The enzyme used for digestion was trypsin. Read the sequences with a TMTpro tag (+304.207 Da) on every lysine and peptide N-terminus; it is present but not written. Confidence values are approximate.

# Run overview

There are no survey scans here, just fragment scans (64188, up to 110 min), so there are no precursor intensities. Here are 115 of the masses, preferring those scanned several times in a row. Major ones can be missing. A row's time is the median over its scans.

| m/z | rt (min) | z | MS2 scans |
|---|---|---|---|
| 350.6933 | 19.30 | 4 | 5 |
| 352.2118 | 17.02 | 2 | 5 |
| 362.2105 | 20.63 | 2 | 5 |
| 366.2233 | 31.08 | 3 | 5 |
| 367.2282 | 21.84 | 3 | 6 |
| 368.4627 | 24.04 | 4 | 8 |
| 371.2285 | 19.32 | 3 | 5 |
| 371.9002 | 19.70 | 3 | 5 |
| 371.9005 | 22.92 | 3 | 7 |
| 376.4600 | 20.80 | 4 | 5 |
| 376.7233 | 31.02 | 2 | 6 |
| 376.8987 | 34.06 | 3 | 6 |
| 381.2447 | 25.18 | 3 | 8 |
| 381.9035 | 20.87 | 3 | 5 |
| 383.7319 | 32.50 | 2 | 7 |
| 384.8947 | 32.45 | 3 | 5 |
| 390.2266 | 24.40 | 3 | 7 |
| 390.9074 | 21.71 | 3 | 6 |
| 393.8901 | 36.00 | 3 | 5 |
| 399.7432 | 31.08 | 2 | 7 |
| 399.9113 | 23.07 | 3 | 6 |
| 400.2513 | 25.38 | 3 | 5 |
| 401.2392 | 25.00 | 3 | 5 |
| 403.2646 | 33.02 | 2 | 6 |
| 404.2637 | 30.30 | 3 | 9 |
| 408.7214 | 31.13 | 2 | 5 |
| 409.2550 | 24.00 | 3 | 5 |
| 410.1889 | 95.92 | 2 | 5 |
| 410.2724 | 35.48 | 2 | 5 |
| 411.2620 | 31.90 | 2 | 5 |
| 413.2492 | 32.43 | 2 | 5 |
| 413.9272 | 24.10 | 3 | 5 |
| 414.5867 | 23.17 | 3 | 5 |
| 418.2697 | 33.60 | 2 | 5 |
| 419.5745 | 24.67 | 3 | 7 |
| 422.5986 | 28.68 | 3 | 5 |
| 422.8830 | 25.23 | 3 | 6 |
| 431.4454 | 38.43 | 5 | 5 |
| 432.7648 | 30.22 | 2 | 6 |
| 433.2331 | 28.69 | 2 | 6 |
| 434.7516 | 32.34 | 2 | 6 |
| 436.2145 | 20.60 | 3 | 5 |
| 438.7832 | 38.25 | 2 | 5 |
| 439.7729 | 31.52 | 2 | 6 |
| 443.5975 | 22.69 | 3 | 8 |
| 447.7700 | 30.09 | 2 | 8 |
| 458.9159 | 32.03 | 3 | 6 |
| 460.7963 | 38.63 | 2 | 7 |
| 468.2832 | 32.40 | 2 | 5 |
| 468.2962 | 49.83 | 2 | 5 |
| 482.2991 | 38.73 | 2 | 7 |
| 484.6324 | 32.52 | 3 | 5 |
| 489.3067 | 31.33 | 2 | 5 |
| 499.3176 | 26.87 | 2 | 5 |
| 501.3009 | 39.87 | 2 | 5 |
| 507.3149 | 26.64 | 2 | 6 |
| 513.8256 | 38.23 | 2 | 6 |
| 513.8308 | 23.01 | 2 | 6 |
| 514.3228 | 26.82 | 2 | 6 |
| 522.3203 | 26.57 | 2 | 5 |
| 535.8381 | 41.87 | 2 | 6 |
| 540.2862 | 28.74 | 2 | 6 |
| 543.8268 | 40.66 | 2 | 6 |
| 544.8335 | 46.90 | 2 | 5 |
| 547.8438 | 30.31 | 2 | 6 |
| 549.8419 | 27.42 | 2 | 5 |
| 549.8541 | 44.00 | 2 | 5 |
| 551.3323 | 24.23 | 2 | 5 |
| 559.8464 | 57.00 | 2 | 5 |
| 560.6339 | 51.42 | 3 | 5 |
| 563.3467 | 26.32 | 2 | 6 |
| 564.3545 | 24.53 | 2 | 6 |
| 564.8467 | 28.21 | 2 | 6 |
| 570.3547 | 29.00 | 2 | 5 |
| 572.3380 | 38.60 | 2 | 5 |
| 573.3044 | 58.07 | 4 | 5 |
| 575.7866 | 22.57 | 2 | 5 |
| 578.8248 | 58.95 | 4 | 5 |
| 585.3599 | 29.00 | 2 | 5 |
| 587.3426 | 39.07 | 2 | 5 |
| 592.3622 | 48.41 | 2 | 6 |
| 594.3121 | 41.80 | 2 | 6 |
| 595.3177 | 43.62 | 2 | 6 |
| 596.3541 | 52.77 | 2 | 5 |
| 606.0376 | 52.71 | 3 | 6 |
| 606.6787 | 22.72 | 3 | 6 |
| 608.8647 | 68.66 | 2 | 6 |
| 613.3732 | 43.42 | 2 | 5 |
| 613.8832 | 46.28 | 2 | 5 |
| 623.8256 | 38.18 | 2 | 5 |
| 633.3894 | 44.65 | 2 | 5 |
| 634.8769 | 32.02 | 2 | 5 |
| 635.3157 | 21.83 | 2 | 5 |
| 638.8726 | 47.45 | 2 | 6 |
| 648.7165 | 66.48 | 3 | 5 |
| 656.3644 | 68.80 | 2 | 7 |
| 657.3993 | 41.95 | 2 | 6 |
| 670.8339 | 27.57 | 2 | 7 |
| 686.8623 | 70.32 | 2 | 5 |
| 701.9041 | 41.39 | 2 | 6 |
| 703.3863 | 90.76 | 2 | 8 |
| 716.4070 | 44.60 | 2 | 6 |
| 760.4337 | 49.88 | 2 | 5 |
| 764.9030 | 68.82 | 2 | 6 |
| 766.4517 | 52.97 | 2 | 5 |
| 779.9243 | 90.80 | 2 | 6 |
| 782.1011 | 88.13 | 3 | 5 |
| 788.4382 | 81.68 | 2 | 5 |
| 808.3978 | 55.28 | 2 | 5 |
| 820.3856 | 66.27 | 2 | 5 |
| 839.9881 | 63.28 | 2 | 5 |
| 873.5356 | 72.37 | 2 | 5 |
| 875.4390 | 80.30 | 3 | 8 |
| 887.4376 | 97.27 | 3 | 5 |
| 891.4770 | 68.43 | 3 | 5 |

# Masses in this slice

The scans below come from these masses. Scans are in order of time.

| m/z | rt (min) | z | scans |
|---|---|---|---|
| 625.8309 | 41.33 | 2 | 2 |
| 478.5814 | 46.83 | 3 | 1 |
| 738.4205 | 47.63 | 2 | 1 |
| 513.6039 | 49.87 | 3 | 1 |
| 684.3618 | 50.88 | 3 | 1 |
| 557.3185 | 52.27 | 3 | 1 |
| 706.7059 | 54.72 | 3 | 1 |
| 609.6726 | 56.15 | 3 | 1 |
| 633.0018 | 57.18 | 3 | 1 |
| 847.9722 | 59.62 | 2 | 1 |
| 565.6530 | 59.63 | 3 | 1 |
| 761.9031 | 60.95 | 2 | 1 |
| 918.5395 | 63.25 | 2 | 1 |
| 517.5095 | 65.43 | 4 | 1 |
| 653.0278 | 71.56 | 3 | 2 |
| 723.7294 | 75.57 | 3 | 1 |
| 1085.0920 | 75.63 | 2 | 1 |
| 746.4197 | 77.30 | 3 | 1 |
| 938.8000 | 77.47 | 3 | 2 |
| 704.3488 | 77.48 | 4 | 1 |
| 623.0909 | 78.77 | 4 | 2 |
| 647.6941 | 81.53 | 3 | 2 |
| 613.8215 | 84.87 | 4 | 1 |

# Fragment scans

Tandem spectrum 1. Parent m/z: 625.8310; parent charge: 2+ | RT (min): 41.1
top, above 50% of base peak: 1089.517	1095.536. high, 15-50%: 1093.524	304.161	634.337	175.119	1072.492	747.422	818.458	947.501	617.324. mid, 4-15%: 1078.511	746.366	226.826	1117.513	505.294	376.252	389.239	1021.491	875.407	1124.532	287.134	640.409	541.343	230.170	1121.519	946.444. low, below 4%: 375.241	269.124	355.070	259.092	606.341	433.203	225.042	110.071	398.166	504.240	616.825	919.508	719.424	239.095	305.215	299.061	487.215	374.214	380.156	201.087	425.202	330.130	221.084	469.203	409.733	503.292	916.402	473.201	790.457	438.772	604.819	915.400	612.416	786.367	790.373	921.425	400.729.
Rank 1: AEELAEER
How sure: high, 99%
Labelled peaks:
- 175.12: y1
- 287.13: y2-NH3
- 304.16: y2
- 305.22: intact tag
- 330.13: internal AEE
- 376.25: b1
- 433.20: y3
- 487.22: y4-NH3
- 504.24: y4
- 505.29: b2
- 606.34: a3
- 616.83: precursor-H2O++
- 617.32: y5
- 634.34: b3
- 719.42: a4
- 746.37: y6
- 747.42: b4
- 790.46: a5
- 818.46: b5
- 875.41: y7
- 919.51: a6
- 947.50: b6

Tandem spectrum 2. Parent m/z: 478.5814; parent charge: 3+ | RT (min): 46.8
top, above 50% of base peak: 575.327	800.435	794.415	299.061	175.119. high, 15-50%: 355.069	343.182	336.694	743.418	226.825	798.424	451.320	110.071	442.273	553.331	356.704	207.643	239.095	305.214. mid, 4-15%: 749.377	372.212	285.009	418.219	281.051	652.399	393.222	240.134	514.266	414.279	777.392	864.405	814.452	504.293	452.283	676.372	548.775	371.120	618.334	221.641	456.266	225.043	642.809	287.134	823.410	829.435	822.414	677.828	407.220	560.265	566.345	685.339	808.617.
Rank 1: HQDMTVWGR
How sure: high, 98%
Labelled peaks:
- 110.07: H immonium
- 175.12: y1
- 221.64: b1++
- 305.21: intact tag
- 343.18: b3++
- 414.28: a1
- 418.22: y3
- 442.27: b1
- 618.33: y5
- 749.38: y6
- 864.41: y7

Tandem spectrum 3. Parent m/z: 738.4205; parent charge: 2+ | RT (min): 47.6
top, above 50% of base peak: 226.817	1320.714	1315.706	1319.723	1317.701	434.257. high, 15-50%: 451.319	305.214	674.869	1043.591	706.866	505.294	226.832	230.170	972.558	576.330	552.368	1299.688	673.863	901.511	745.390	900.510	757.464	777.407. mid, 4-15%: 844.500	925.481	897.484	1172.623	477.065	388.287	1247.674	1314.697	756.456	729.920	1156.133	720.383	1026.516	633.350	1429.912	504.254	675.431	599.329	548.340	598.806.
Rank 1: EAAGSGFTK
How sure: high, 99%
Labelled peaks:
- 305.21: intact tag
- 434.26: b1
- 451.32: y1
- 505.29: b2
- 548.34: a3
- 552.37: y2
- 576.33: b3
- 633.35: b4
- 720.38: b5
- 756.46: y4
- 777.41: b6
- 900.51: y6
- 901.51: y6 isotope

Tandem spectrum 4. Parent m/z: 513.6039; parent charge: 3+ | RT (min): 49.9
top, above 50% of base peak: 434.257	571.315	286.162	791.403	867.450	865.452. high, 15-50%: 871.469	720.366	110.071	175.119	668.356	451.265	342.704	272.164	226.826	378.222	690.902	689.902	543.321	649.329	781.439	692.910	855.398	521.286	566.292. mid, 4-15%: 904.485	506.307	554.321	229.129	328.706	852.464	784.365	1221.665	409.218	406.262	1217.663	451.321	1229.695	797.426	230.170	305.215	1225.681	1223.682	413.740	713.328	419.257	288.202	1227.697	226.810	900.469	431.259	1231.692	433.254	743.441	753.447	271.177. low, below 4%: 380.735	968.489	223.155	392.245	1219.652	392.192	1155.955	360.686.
Rank 1: EHLAAM[Oxidation]DYLR
How sure: high, 99%
Labelled peaks:
- 110.07: H immonium
- 175.12: y1
- 271.18: y2-NH3
- 286.16: b2++
- 288.20: y2
- 305.22: intact tag
- 342.70: b3++
- 378.22: b4++
- 406.26: a1
- 413.74: b5++
- 433.25: y3-H2O
- 434.26: b1
- 451.27: y3
- 543.32: a2
- 566.29: y4
- 571.32: b2
- 649.33: y5-CH4SO
- 713.33: y5
- 720.37: y6-CH4SO
- 784.37: y6
- 791.40: y7-CH4SO
- 855.40: y7
- 904.49: y8-CH4SO
- 968.49: y8

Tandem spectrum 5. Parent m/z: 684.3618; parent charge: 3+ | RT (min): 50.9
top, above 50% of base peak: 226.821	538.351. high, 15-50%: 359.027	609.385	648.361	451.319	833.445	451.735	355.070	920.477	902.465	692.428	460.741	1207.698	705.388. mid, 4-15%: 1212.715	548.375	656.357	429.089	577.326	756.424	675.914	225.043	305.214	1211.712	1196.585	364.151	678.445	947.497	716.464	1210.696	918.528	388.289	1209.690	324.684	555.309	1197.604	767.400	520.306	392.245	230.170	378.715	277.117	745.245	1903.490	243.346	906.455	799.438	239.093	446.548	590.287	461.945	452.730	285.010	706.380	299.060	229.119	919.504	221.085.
Rank 1: SQGAGQSFEVM[Oxidation]ASK
How sure: high, 99%
Labelled peaks:
- 305.21: intact tag
- 364.15: internal SFE
- 378.72: y4++
- 392.25: b1
- 451.32: y1
- 520.31: b2
- 538.35: y2
- 577.33: b3
- 609.39: y3
- 648.36: b4
- 692.43: y4-CH4SO
- 705.39: b5
- 756.42: y4
- 833.45: b6
- 902.47: b7-H2O
- 920.48: b7
- 1196.59: b9

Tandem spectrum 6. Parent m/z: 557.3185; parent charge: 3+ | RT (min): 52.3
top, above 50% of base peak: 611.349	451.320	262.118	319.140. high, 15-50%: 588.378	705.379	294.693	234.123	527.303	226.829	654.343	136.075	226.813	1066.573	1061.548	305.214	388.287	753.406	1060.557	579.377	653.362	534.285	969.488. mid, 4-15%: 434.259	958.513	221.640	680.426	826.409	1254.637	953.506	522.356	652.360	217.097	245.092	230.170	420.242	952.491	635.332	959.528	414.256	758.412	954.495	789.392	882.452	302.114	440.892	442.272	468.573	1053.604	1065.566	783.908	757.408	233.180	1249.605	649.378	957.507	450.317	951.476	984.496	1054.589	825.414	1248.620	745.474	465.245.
Rank 1: EYGVESLHK
How sure: high, 99%
Labelled peaks:
- 136.08: Y immonium
- 294.69: y2++
- 305.21: intact tag
- 434.26: b1
- 451.32: y1
- 588.38: y2
- 654.34: b3
- 753.41: b4
- 882.45: b5
- 951.48: b6-H2O
- 969.49: b6

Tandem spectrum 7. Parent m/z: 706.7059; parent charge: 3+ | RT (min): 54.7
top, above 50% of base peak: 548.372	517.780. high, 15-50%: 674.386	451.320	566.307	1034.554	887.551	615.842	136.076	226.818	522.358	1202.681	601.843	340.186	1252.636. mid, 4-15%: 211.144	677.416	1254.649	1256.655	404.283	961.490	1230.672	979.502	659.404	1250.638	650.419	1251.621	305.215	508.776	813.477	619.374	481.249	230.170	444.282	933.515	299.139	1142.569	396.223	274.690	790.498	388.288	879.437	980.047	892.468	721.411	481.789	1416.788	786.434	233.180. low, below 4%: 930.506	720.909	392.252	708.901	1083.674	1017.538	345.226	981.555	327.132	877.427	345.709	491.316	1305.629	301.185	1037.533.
Rank 1: no reliable match
A peptide near this m/z would explain some peaks: RVGNSTDPVPLEPK, charge 3, m/z 706.41; its peaks: y1 451.32, y2 548.37, y3 677.42, y4 790.50, y5 887.55, b7 1034.55, y7 1083.67, b9 1230.67

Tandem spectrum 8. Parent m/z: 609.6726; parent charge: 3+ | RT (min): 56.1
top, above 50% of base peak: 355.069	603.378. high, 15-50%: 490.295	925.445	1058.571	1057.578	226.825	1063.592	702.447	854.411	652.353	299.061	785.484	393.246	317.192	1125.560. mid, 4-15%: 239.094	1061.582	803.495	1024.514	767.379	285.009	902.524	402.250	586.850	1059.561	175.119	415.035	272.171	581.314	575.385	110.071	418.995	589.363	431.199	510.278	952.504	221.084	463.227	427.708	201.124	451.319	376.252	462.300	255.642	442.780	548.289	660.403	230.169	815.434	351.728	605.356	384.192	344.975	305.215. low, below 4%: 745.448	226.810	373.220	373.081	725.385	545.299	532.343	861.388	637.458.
Rank 1: GGAIVTVASDAAHTPR
How sure: high, 99%
Labelled peaks:
- 110.07: H immonium
- 175.12: y1
- 201.12: internal VT
- 255.64: y4++
- 272.17: y2
- 305.22: intact tag
- 373.22: y3
- 384.19: y7++
- 427.71: y8++
- 462.30: a3
- 463.23: y9++
- 490.30: b3
- 510.28: y4
- 575.39: a4
- 581.31: y5
- 603.38: b4
- 652.35: y6
- 702.45: b5
- 767.38: y7
- 785.48: b6-H2O
- 803.50: b6
- 854.41: y8
- 925.45: y9
- 1024.51: y10
- 1125.56: y11

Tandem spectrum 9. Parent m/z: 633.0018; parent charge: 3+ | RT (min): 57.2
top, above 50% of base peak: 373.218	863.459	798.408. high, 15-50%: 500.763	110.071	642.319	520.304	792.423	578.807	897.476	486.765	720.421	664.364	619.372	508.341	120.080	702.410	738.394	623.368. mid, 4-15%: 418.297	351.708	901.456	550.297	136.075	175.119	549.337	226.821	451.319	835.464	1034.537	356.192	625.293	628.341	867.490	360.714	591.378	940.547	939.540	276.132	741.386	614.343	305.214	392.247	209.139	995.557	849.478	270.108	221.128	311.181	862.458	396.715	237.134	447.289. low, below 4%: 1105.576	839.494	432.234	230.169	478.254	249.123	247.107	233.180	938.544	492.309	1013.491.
Rank 1: LMDQAHVGVPGDPTR
How sure: high, 99%
Labelled peaks:
- 110.07: H immonium
- 175.12: y1
- 209.14: internal HV-CO
- 237.13: internal HV
- 270.11: internal PGD
- 305.21: intact tag
- 356.19: y3-NH3
- 373.22: y3
- 418.30: b1
- 500.76: b6++
- 549.34: b2
- 550.30: b7++
- 578.81: b8++
- 625.29: y6-NH3
- 628.34: b9++
- 642.32: y6
- 664.36: b3
- 741.39: y7
- 792.42: b4
- 798.41: y8
- 835.46: a5
- 863.46: b5
- 897.48: y9
- 1034.54: y10
- 1105.58: y11

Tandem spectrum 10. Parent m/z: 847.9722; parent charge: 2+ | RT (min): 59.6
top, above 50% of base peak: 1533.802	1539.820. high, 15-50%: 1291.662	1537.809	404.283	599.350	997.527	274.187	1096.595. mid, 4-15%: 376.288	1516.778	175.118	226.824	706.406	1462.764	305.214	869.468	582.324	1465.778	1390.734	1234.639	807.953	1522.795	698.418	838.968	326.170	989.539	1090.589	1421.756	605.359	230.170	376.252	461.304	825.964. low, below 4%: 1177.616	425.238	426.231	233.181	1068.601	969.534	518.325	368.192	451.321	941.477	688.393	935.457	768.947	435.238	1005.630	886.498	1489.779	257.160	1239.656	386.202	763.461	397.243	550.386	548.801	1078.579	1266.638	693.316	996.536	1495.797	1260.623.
Rank 1: VGGSTYQVPVEVR
How sure: high, 99%
Labelled peaks:
- 175.12: y1
- 257.16: y2-NH3
- 274.19: y2
- 305.21: intact tag
- 326.17: internal PVE
- 376.29: a1
- 386.20: y3-NH3
- 404.28: b1
- 425.24: internal VPVE
- 461.30: b2
- 518.33: b3
- 582.32: y5-NH3
- 599.35: y5
- 605.36: b4
- 688.39: b5-H2O
- 698.42: y6
- 706.41: b5
- 838.97: precursor-H2O++
- 869.47: b6
- 969.53: a7
- 989.54: y8
- 997.53: b7
- 1068.60: a8
- 1078.58: b8-H2O
- 1090.59: y9
- 1096.60: b8
- 1177.62: y10
- 1234.64: y11
- 1291.66: y12
- 1421.76: b11

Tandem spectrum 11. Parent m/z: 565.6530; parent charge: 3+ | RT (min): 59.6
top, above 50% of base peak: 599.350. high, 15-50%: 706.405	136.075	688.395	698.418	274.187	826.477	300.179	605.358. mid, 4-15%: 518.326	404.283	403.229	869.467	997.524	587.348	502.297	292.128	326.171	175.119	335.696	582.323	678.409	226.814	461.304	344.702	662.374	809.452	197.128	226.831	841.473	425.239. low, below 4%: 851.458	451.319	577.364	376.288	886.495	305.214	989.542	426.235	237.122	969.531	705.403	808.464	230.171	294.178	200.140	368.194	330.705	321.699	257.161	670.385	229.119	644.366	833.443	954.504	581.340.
Same neutral mass as scan 10, in a different charge state and at about the same time. Shared peaks include that scan's b5, b6, b7, y1, y2, y5, y6 and y8.
Rank 1: VGGSTYQVPVEVR
How sure: high, 99%
Labelled peaks:
- 136.08: Y immonium
- 175.12: y1
- 197.13: internal VP
- 229.12: internal VE
- 257.16: y2-NH3
- 274.19: y2
- 292.13: internal YQ
- 300.18: y5++
- 305.21: intact tag
- 326.17: internal PVE
- 376.29: a1
- 403.23: y3
- 404.28: b1
- 425.24: internal VPVE
- 461.30: b2
- 502.30: y4
- 518.33: b3
- 577.36: a4
- 581.34: y5-H2O
- 582.32: y5-NH3
- 587.35: b4-H2O
- 599.35: y5
- 605.36: b4
- 678.41: a5
- 688.40: b5-H2O
- 698.42: y6
- 706.41: b5
- 808.46: y7-H2O
- 809.45: y7-NH3
- 826.48: y7
- 841.47: a6
- 851.46: b6-H2O
- 869.47: b6
- 969.53: a7
- 989.54: y8
- 997.52: b7

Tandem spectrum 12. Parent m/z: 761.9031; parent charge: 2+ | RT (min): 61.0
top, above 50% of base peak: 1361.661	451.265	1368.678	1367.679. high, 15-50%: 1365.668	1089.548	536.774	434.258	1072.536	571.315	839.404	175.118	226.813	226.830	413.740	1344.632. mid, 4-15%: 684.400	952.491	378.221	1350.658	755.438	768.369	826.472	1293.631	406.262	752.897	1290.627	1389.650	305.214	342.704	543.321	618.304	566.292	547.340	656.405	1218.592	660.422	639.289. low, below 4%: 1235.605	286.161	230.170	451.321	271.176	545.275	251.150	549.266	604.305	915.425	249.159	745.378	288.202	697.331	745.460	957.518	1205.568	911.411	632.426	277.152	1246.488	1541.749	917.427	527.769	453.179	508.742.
Relative to scan 4, this peptide measures about 16.00 Da lighter. Shared peaks include that scan's b1, b2, b5++, y1, y2, y3 and y4. Shifted by that mass: scan 4's y5 to 697.33, y6 to 768.37, y7 to 839.40, y8 to 952.49.
Rank 1: EHLAAMDYLR
How sure: high, 99%
Labelled peaks:
- 175.12: y1
- 249.16: internal YL-CO
- 251.15: internal HL
- 271.18: y2-NH3
- 277.15: internal YL
- 288.20: y2
- 305.21: intact tag
- 406.26: a1
- 413.74: b5++
- 434.26: b1
- 451.27: y3
- 527.77: b7-H2O++
- 536.77: b7++
- 543.32: a2
- 545.28: y9++
- 549.27: y4-NH3
- 566.29: y4
- 571.32: b2
- 618.30: b8++
- 656.41: a3
- 684.40: b3
- 697.33: y5
- 752.90: precursor-H2O++
- 755.44: b4
- 768.37: y6
- 826.47: b5
- 839.40: y7
- 952.49: y8
- 957.52: b6
- 1072.54: b7
- 1089.55: y9
- 1235.61: b8

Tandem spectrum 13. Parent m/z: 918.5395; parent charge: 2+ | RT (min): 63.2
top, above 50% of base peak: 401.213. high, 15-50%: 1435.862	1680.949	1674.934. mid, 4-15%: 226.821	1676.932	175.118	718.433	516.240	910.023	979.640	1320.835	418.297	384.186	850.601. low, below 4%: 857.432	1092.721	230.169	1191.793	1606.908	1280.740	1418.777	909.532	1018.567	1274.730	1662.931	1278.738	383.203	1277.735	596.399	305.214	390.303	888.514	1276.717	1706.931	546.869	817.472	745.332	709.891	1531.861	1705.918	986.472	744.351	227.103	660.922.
Rank 1: IKELVEDPER
How sure: high, 99%
Labelled peaks:
- 175.12: y1
- 227.10: internal PE
- 305.21: intact tag
- 383.20: y3-H2O
- 384.19: y3-NH3
- 390.30: a1
- 401.21: y3
- 418.30: b1
- 516.24: y4
- 596.40: b5++
- 660.92: b6++
- 709.89: y9++
- 718.43: b7++
- 744.35: y6
- 850.60: b2
- 857.43: y7
- 909.53: precursor-H2O++
- 910.02: precursor-NH3++
- 979.64: b3
- 986.47: y8
- 1092.72: b4
- 1191.79: b5
- 1320.84: b6
- 1418.78: y9
- 1435.86: b7

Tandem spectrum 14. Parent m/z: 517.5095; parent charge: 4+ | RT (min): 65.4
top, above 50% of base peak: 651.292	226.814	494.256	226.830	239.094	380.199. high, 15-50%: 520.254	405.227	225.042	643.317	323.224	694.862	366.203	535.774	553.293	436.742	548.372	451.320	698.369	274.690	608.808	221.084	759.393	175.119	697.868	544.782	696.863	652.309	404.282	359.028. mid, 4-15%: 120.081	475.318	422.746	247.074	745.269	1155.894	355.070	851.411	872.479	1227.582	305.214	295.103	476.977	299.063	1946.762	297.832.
Rank 1: TSEHIDTQSIMDMVR
How sure: high, 99%
Labelled peaks:
- 175.12: y1
- 247.07: internal MD
- 305.21: intact tag
- 380.20: b4++
- 405.23: y3
- 436.74: b5++
- 494.26: b6++
- 520.25: y4
- 535.77: b7-H2O++
- 544.78: b7++
- 608.81: b8++
- 643.32: b9-H2O++
- 651.29: y5
- 759.39: b4
- 851.41: y7
- 872.48: b5

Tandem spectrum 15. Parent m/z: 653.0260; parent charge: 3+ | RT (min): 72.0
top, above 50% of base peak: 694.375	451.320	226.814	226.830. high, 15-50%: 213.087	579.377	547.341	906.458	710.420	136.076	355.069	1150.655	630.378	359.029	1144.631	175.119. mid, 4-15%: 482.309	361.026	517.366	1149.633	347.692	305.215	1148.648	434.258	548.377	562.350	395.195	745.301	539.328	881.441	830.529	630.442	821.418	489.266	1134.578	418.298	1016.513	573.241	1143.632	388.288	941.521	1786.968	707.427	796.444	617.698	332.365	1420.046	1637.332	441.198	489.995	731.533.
Rank 1: ELM[Oxidation]PDVELMQK
How sure: high, 99%
Labelled peaks:
- 305.22: intact tag
- 434.26: b1
- 441.20: internal PDVE
- 451.32: y1
- 547.34: b2
- 562.35: y2-NH3
- 579.38: y2
- 630.38: b3-CH4SO
- 694.38: b3
- 710.42: y3
- 906.46: b5
- 941.52: b6-CH4SO
- 1134.58: b7

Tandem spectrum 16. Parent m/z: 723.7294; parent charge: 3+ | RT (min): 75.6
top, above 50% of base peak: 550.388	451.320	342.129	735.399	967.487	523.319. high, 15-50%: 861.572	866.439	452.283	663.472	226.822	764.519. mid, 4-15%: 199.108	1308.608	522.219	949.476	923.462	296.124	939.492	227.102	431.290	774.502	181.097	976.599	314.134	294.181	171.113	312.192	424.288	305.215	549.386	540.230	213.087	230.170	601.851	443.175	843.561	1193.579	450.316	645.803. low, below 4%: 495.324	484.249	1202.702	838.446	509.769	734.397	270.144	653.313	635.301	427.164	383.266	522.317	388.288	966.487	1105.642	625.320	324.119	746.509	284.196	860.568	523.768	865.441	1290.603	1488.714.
Rank 1: FAPDMTPEDPTIVK
How sure: high, 99%
Labelled peaks:
- 171.11: internal TP-CO
- 181.10: internal TP-H2O
- 199.11: internal TP
- 213.09: internal PD
- 227.10: internal PE
- 294.18: internal PTI-H2O
- 296.12: internal DPT-H2O
- 305.22: intact tag
- 312.19: internal PTI
- 314.13: internal DPT
- 324.12: internal PED-H2O
- 342.13: internal PED
- 424.29: a1
- 431.29: y5++
- 443.18: internal TPED
- 451.32: y1
- 452.28: b1
- 495.32: a2
- 523.32: b2
- 540.23: internal PEDPT
- 550.39: y2
- 601.85: y8++
- 653.31: internal PEDPTI
- 663.47: y3
- 735.40: b4
- 746.51: y4-H2O
- 764.52: y4
- 838.45: a5
- 843.56: y5-H2O
- 861.57: y5
- 866.44: b5
- 939.49: a6
- 949.48: b6-H2O
- 967.49: b6
- 976.60: y6
- 1105.64: y7
- 1193.58: b8
- 1202.70: y8
- 1290.60: b9-H2O
- 1308.61: b9

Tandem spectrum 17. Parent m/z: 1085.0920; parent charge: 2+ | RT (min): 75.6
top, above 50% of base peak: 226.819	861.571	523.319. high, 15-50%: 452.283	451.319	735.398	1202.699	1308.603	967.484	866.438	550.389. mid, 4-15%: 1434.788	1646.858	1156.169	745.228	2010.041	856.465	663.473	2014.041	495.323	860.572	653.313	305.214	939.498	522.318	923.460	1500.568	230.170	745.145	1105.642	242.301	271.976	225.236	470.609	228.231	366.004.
Same neutral mass as scan 16, at another charge and at about the same time. The peaks in common include that scan's b6, b9, y1, y2, y3, y5, y7 and y8.
Rank 1: FAPDMTPEDPTIVK
How sure: high, 99%
Labelled peaks:
- 305.21: intact tag
- 451.32: y1
- 452.28: b1
- 495.32: a2
- 523.32: b2
- 550.39: y2
- 653.31: internal PEDPTI
- 663.47: y3
- 735.40: b4
- 861.57: y5
- 866.44: b5
- 967.48: b6
- 1105.64: y7
- 1202.70: y8
- 1308.60: b9
- 1434.79: y10
- 1646.86: y12

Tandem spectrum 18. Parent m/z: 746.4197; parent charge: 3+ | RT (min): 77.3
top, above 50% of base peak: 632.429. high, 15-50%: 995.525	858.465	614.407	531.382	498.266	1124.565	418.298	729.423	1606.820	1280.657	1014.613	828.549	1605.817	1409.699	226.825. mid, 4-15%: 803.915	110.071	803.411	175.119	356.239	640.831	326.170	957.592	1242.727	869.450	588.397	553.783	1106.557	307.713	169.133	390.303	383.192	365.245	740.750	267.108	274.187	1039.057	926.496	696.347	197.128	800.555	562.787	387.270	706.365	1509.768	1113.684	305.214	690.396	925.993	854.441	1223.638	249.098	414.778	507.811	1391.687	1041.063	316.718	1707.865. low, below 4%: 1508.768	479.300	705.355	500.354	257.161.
Rank 1: LLTPVEGVEHEDNLIVR
How sure: high, 99%
Labelled peaks:
- 110.07: H immonium
- 169.13: internal PV-CO
- 175.12: y1
- 197.13: internal PV
- 249.10: internal EH-H2O
- 257.16: y2-NH3
- 267.11: internal EH
- 274.19: y2
- 305.21: intact tag
- 326.17: internal PVE
- 383.19: internal PVEG
- 387.27: y3
- 390.30: a1
- 418.30: b1
- 498.27: y8++
- 500.35: y4
- 531.38: b2
- 553.78: y9-H2O++
- 562.79: y9++
- 632.43: b3
- 640.83: y11++
- 690.40: b10++
- 696.35: y12-H2O++
- 705.36: y12++
- 729.42: y6
- 740.75: precursor-NH3+++
- 800.56: a5
- 803.41: y14++
- 803.92: y14++ isotope
- 828.55: b5
- 858.47: y7
- 869.45: b13++
- 925.99: b14++
- 926.50: b14++ isotope
- 957.59: b6
- 995.53: y8
- 1014.61: b7
- 1106.56: y9-H2O
- 1113.68: b8
- 1124.57: y9
- 1223.64: y10
- 1242.73: b9
- 1280.66: y11
- 1391.69: y12-H2O
- 1409.70: y12
- 1508.77: y13
- 1509.77: y13 isotope
- 1605.82: y14
- 1606.82: y14 isotope

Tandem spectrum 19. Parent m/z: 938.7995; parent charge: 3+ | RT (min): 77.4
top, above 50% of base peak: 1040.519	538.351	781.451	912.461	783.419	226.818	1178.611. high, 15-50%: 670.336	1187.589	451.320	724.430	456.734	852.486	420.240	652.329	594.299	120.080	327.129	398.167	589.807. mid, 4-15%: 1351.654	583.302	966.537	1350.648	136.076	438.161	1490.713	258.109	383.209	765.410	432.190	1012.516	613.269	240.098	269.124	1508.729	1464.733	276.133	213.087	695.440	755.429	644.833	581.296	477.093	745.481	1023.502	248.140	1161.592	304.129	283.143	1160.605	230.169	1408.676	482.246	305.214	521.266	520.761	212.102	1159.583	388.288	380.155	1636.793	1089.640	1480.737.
Rank 1: DYSLEQFYGTQPDNAGWSK
How sure: high, 99%
Labelled peaks:
- 120.08: F immonium
- 136.08: Y immonium
- 213.09: internal PD
- 240.10: internal EQ-H2O
- 248.14: internal QF-CO
- 258.11: internal EQ
- 276.13: internal QF
- 305.21: intact tag
- 327.13: internal PDN
- 398.17: internal PDNA
- 420.24: b1
- 451.32: y1
- 538.35: y2
- 581.30: y8-NH3++
- 583.30: b2
- 589.81: y8++
- 644.83: y9-H2O++
- 652.33: b3-H2O
- 670.34: b3
- 724.43: y3
- 755.43: a4
- 765.41: b4-H2O
- 781.45: y4
- 783.42: b4
- 852.49: y5
- 912.46: b5
- 966.54: y6
- 1023.50: b6-NH3
- 1040.52: b6
- 1160.61: y8-H2O
- 1161.59: y8-NH3
- 1178.61: y8
- 1187.59: b7
- 1350.65: b8
- 1351.65: b8 isotope
- 1464.73: y11
- 1490.71: b10-H2O
- 1508.73: b10
- 1636.79: b11

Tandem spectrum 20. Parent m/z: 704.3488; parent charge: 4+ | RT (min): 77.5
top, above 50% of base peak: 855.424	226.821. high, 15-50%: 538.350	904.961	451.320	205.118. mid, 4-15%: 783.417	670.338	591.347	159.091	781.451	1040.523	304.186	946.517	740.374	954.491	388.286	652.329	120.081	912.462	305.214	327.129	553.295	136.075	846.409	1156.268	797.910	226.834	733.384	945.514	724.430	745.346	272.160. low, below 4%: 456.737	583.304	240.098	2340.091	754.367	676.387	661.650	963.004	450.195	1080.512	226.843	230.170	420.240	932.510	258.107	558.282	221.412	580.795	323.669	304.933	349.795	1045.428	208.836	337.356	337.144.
Same neutral mass as scan 19, in a different charge state and at about the same time. Recurring here: that scan's b3, b4, b5, b6, y1, y2, y3 and y4.
Rank 1: DYSLEQFYGTQPDNAGWSK
How sure: high, 99%
Labelled peaks:
- 120.08: F immonium
- 136.08: Y immonium
- 159.09: W immonium
- 305.21: intact tag
- 327.13: internal PDN
- 420.24: b1
- 450.20: internal YGTQ
- 451.32: y1
- 538.35: y2
- 583.30: b2
- 652.33: b3-H2O
- 670.34: b3
- 724.43: y3
- 781.45: y4
- 783.42: b4
- 912.46: b5
- 1040.52: b6

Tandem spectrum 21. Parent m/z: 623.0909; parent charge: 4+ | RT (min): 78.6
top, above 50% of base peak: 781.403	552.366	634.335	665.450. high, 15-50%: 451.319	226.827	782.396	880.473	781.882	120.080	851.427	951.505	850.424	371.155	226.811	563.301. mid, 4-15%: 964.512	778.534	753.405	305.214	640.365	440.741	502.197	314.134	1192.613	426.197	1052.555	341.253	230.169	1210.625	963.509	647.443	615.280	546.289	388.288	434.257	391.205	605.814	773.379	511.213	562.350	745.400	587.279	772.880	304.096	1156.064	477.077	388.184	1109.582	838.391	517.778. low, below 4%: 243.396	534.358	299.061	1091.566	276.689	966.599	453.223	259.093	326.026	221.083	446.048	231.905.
Rank 1: EEAFVATGTPTDGMILTK
How sure: high, 99%
Labelled peaks:
- 120.08: F immonium
- 276.69: y2++
- 304.10: internal DGM
- 305.21: intact tag
- 314.13: internal PTD
- 371.16: internal PTDG
- 434.26: b1
- 451.32: y1
- 502.20: internal PTDGM
- 534.36: y2-H2O
- 552.37: y2
- 563.30: b2
- 615.28: internal PTDGMI
- 634.34: b3
- 640.37: y9++
- 647.44: y3-H2O
- 665.45: y3
- 753.41: a4
- 778.53: y4
- 781.40: b4
- 880.47: b5
- 951.51: b6
- 966.60: y6
- 1052.56: b7
- 1091.57: b8-H2O
- 1109.58: b8
- 1192.61: b9-H2O
- 1210.63: b9

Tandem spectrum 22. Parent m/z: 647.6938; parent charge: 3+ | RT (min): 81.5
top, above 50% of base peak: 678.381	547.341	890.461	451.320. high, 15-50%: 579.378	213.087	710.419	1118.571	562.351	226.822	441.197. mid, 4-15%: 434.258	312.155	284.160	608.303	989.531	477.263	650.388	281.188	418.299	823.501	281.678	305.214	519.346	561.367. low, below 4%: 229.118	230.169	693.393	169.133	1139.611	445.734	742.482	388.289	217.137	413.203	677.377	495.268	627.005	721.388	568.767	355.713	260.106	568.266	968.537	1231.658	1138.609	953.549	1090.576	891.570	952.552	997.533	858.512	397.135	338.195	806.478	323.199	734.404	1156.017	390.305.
Against scan 15, the neutral mass is about 16.00 Da lighter. Shared peaks include that scan's b1, b2, y1, y2 and y3. Moved by the same mass: scan 15's b3 to 678.38, b5 to 890.46, b7 to 1118.57.
Rank 1: ELMPDVELMQK
How sure: high, 99%
Labelled peaks:
- 213.09: internal PD
- 229.12: internal VE
- 260.11: internal MQ
- 281.68: y2-NH3++
- 305.21: intact tag
- 312.16: internal PDV
- 355.71: y3++
- 434.26: b1
- 441.20: internal PDVE
- 451.32: y1
- 519.35: a2
- 547.34: b2
- 561.37: y2-H2O
- 562.35: y2-NH3
- 579.38: y2
- 650.39: a3
- 678.38: b3
- 693.39: y3-NH3
- 710.42: y3
- 806.48: y4-NH3
- 823.50: y4
- 890.46: b5
- 952.55: y5
- 953.55: y5 isotope
- 989.53: b6
- 1090.58: a7
- 1118.57: b7
- 1231.66: b8

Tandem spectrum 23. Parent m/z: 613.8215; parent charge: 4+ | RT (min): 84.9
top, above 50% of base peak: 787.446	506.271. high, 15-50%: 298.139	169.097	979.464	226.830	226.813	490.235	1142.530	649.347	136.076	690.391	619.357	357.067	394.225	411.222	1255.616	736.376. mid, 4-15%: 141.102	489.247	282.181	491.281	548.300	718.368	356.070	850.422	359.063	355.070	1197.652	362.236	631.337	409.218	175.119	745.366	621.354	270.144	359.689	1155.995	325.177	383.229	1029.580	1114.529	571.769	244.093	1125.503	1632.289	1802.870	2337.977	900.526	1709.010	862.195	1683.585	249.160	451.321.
Rank 1: GEGTSNEYLPAEIPALPSFR
How sure: high, 99%
Labelled peaks:
- 136.08: Y immonium
- 141.10: internal PA-CO
- 169.10: internal PA
- 175.12: y1
- 244.09: internal NE
- 282.18: internal LPA
- 298.14: internal PAE
- 362.24: b1
- 394.23: y7++
- 409.22: y3
- 411.22: internal LPAE
- 489.25: y4-NH3
- 491.28: b2
- 506.27: y4
- 548.30: b3
- 619.36: y5
- 621.35: a4
- 631.34: b4-H2O
- 649.35: b4
- 690.39: y6
- 718.37: b5-H2O
- 736.38: b5
- 787.45: y7
- 850.42: b6
- 900.53: y8
- 979.46: b7
- 1029.58: y9
- 1114.53: a8
- 1125.50: b8-NH3
- 1142.53: b8
- 1197.65: y11
- 1255.62: b9

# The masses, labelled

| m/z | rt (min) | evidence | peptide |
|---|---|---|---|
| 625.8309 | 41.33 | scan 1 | AEELAEER |
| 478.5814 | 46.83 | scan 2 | HQDMTVWGR |
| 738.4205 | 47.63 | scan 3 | EAAGSGFTK |
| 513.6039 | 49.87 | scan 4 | EHLAAM[Oxidation]DYLR |
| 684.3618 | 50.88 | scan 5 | SQGAGQSFEVM[Oxidation]ASK |
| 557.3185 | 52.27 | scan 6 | EYGVESLHK |
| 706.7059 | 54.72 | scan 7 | unknown |
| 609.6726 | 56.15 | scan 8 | GGAIVTVASDAAHTPR |
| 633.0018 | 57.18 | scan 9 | LMDQAHVGVPGDPTR |
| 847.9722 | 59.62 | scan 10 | VGGSTYQVPVEVR |
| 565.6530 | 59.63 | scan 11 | VGGSTYQVPVEVR |
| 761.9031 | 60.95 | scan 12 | EHLAAMDYLR |
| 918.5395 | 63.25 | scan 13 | IKELVEDPER |
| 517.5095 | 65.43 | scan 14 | TSEHIDTQSIMDMVR |
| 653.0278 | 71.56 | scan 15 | ELM[Oxidation]PDVELMQK |
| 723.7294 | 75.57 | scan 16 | FAPDMTPEDPTIVK |
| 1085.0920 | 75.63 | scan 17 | FAPDMTPEDPTIVK |
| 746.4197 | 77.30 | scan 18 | LLTPVEGVEHEDNLIVR |
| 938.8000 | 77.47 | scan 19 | DYSLEQFYGTQPDNAGWSK |
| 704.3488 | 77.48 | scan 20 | DYSLEQFYGTQPDNAGWSK |
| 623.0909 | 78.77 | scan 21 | EEAFVATGTPTDGMILTK |
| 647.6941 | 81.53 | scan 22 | ELMPDVELMQK |
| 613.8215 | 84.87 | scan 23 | GEGTSNEYLPAEIPALPSFR |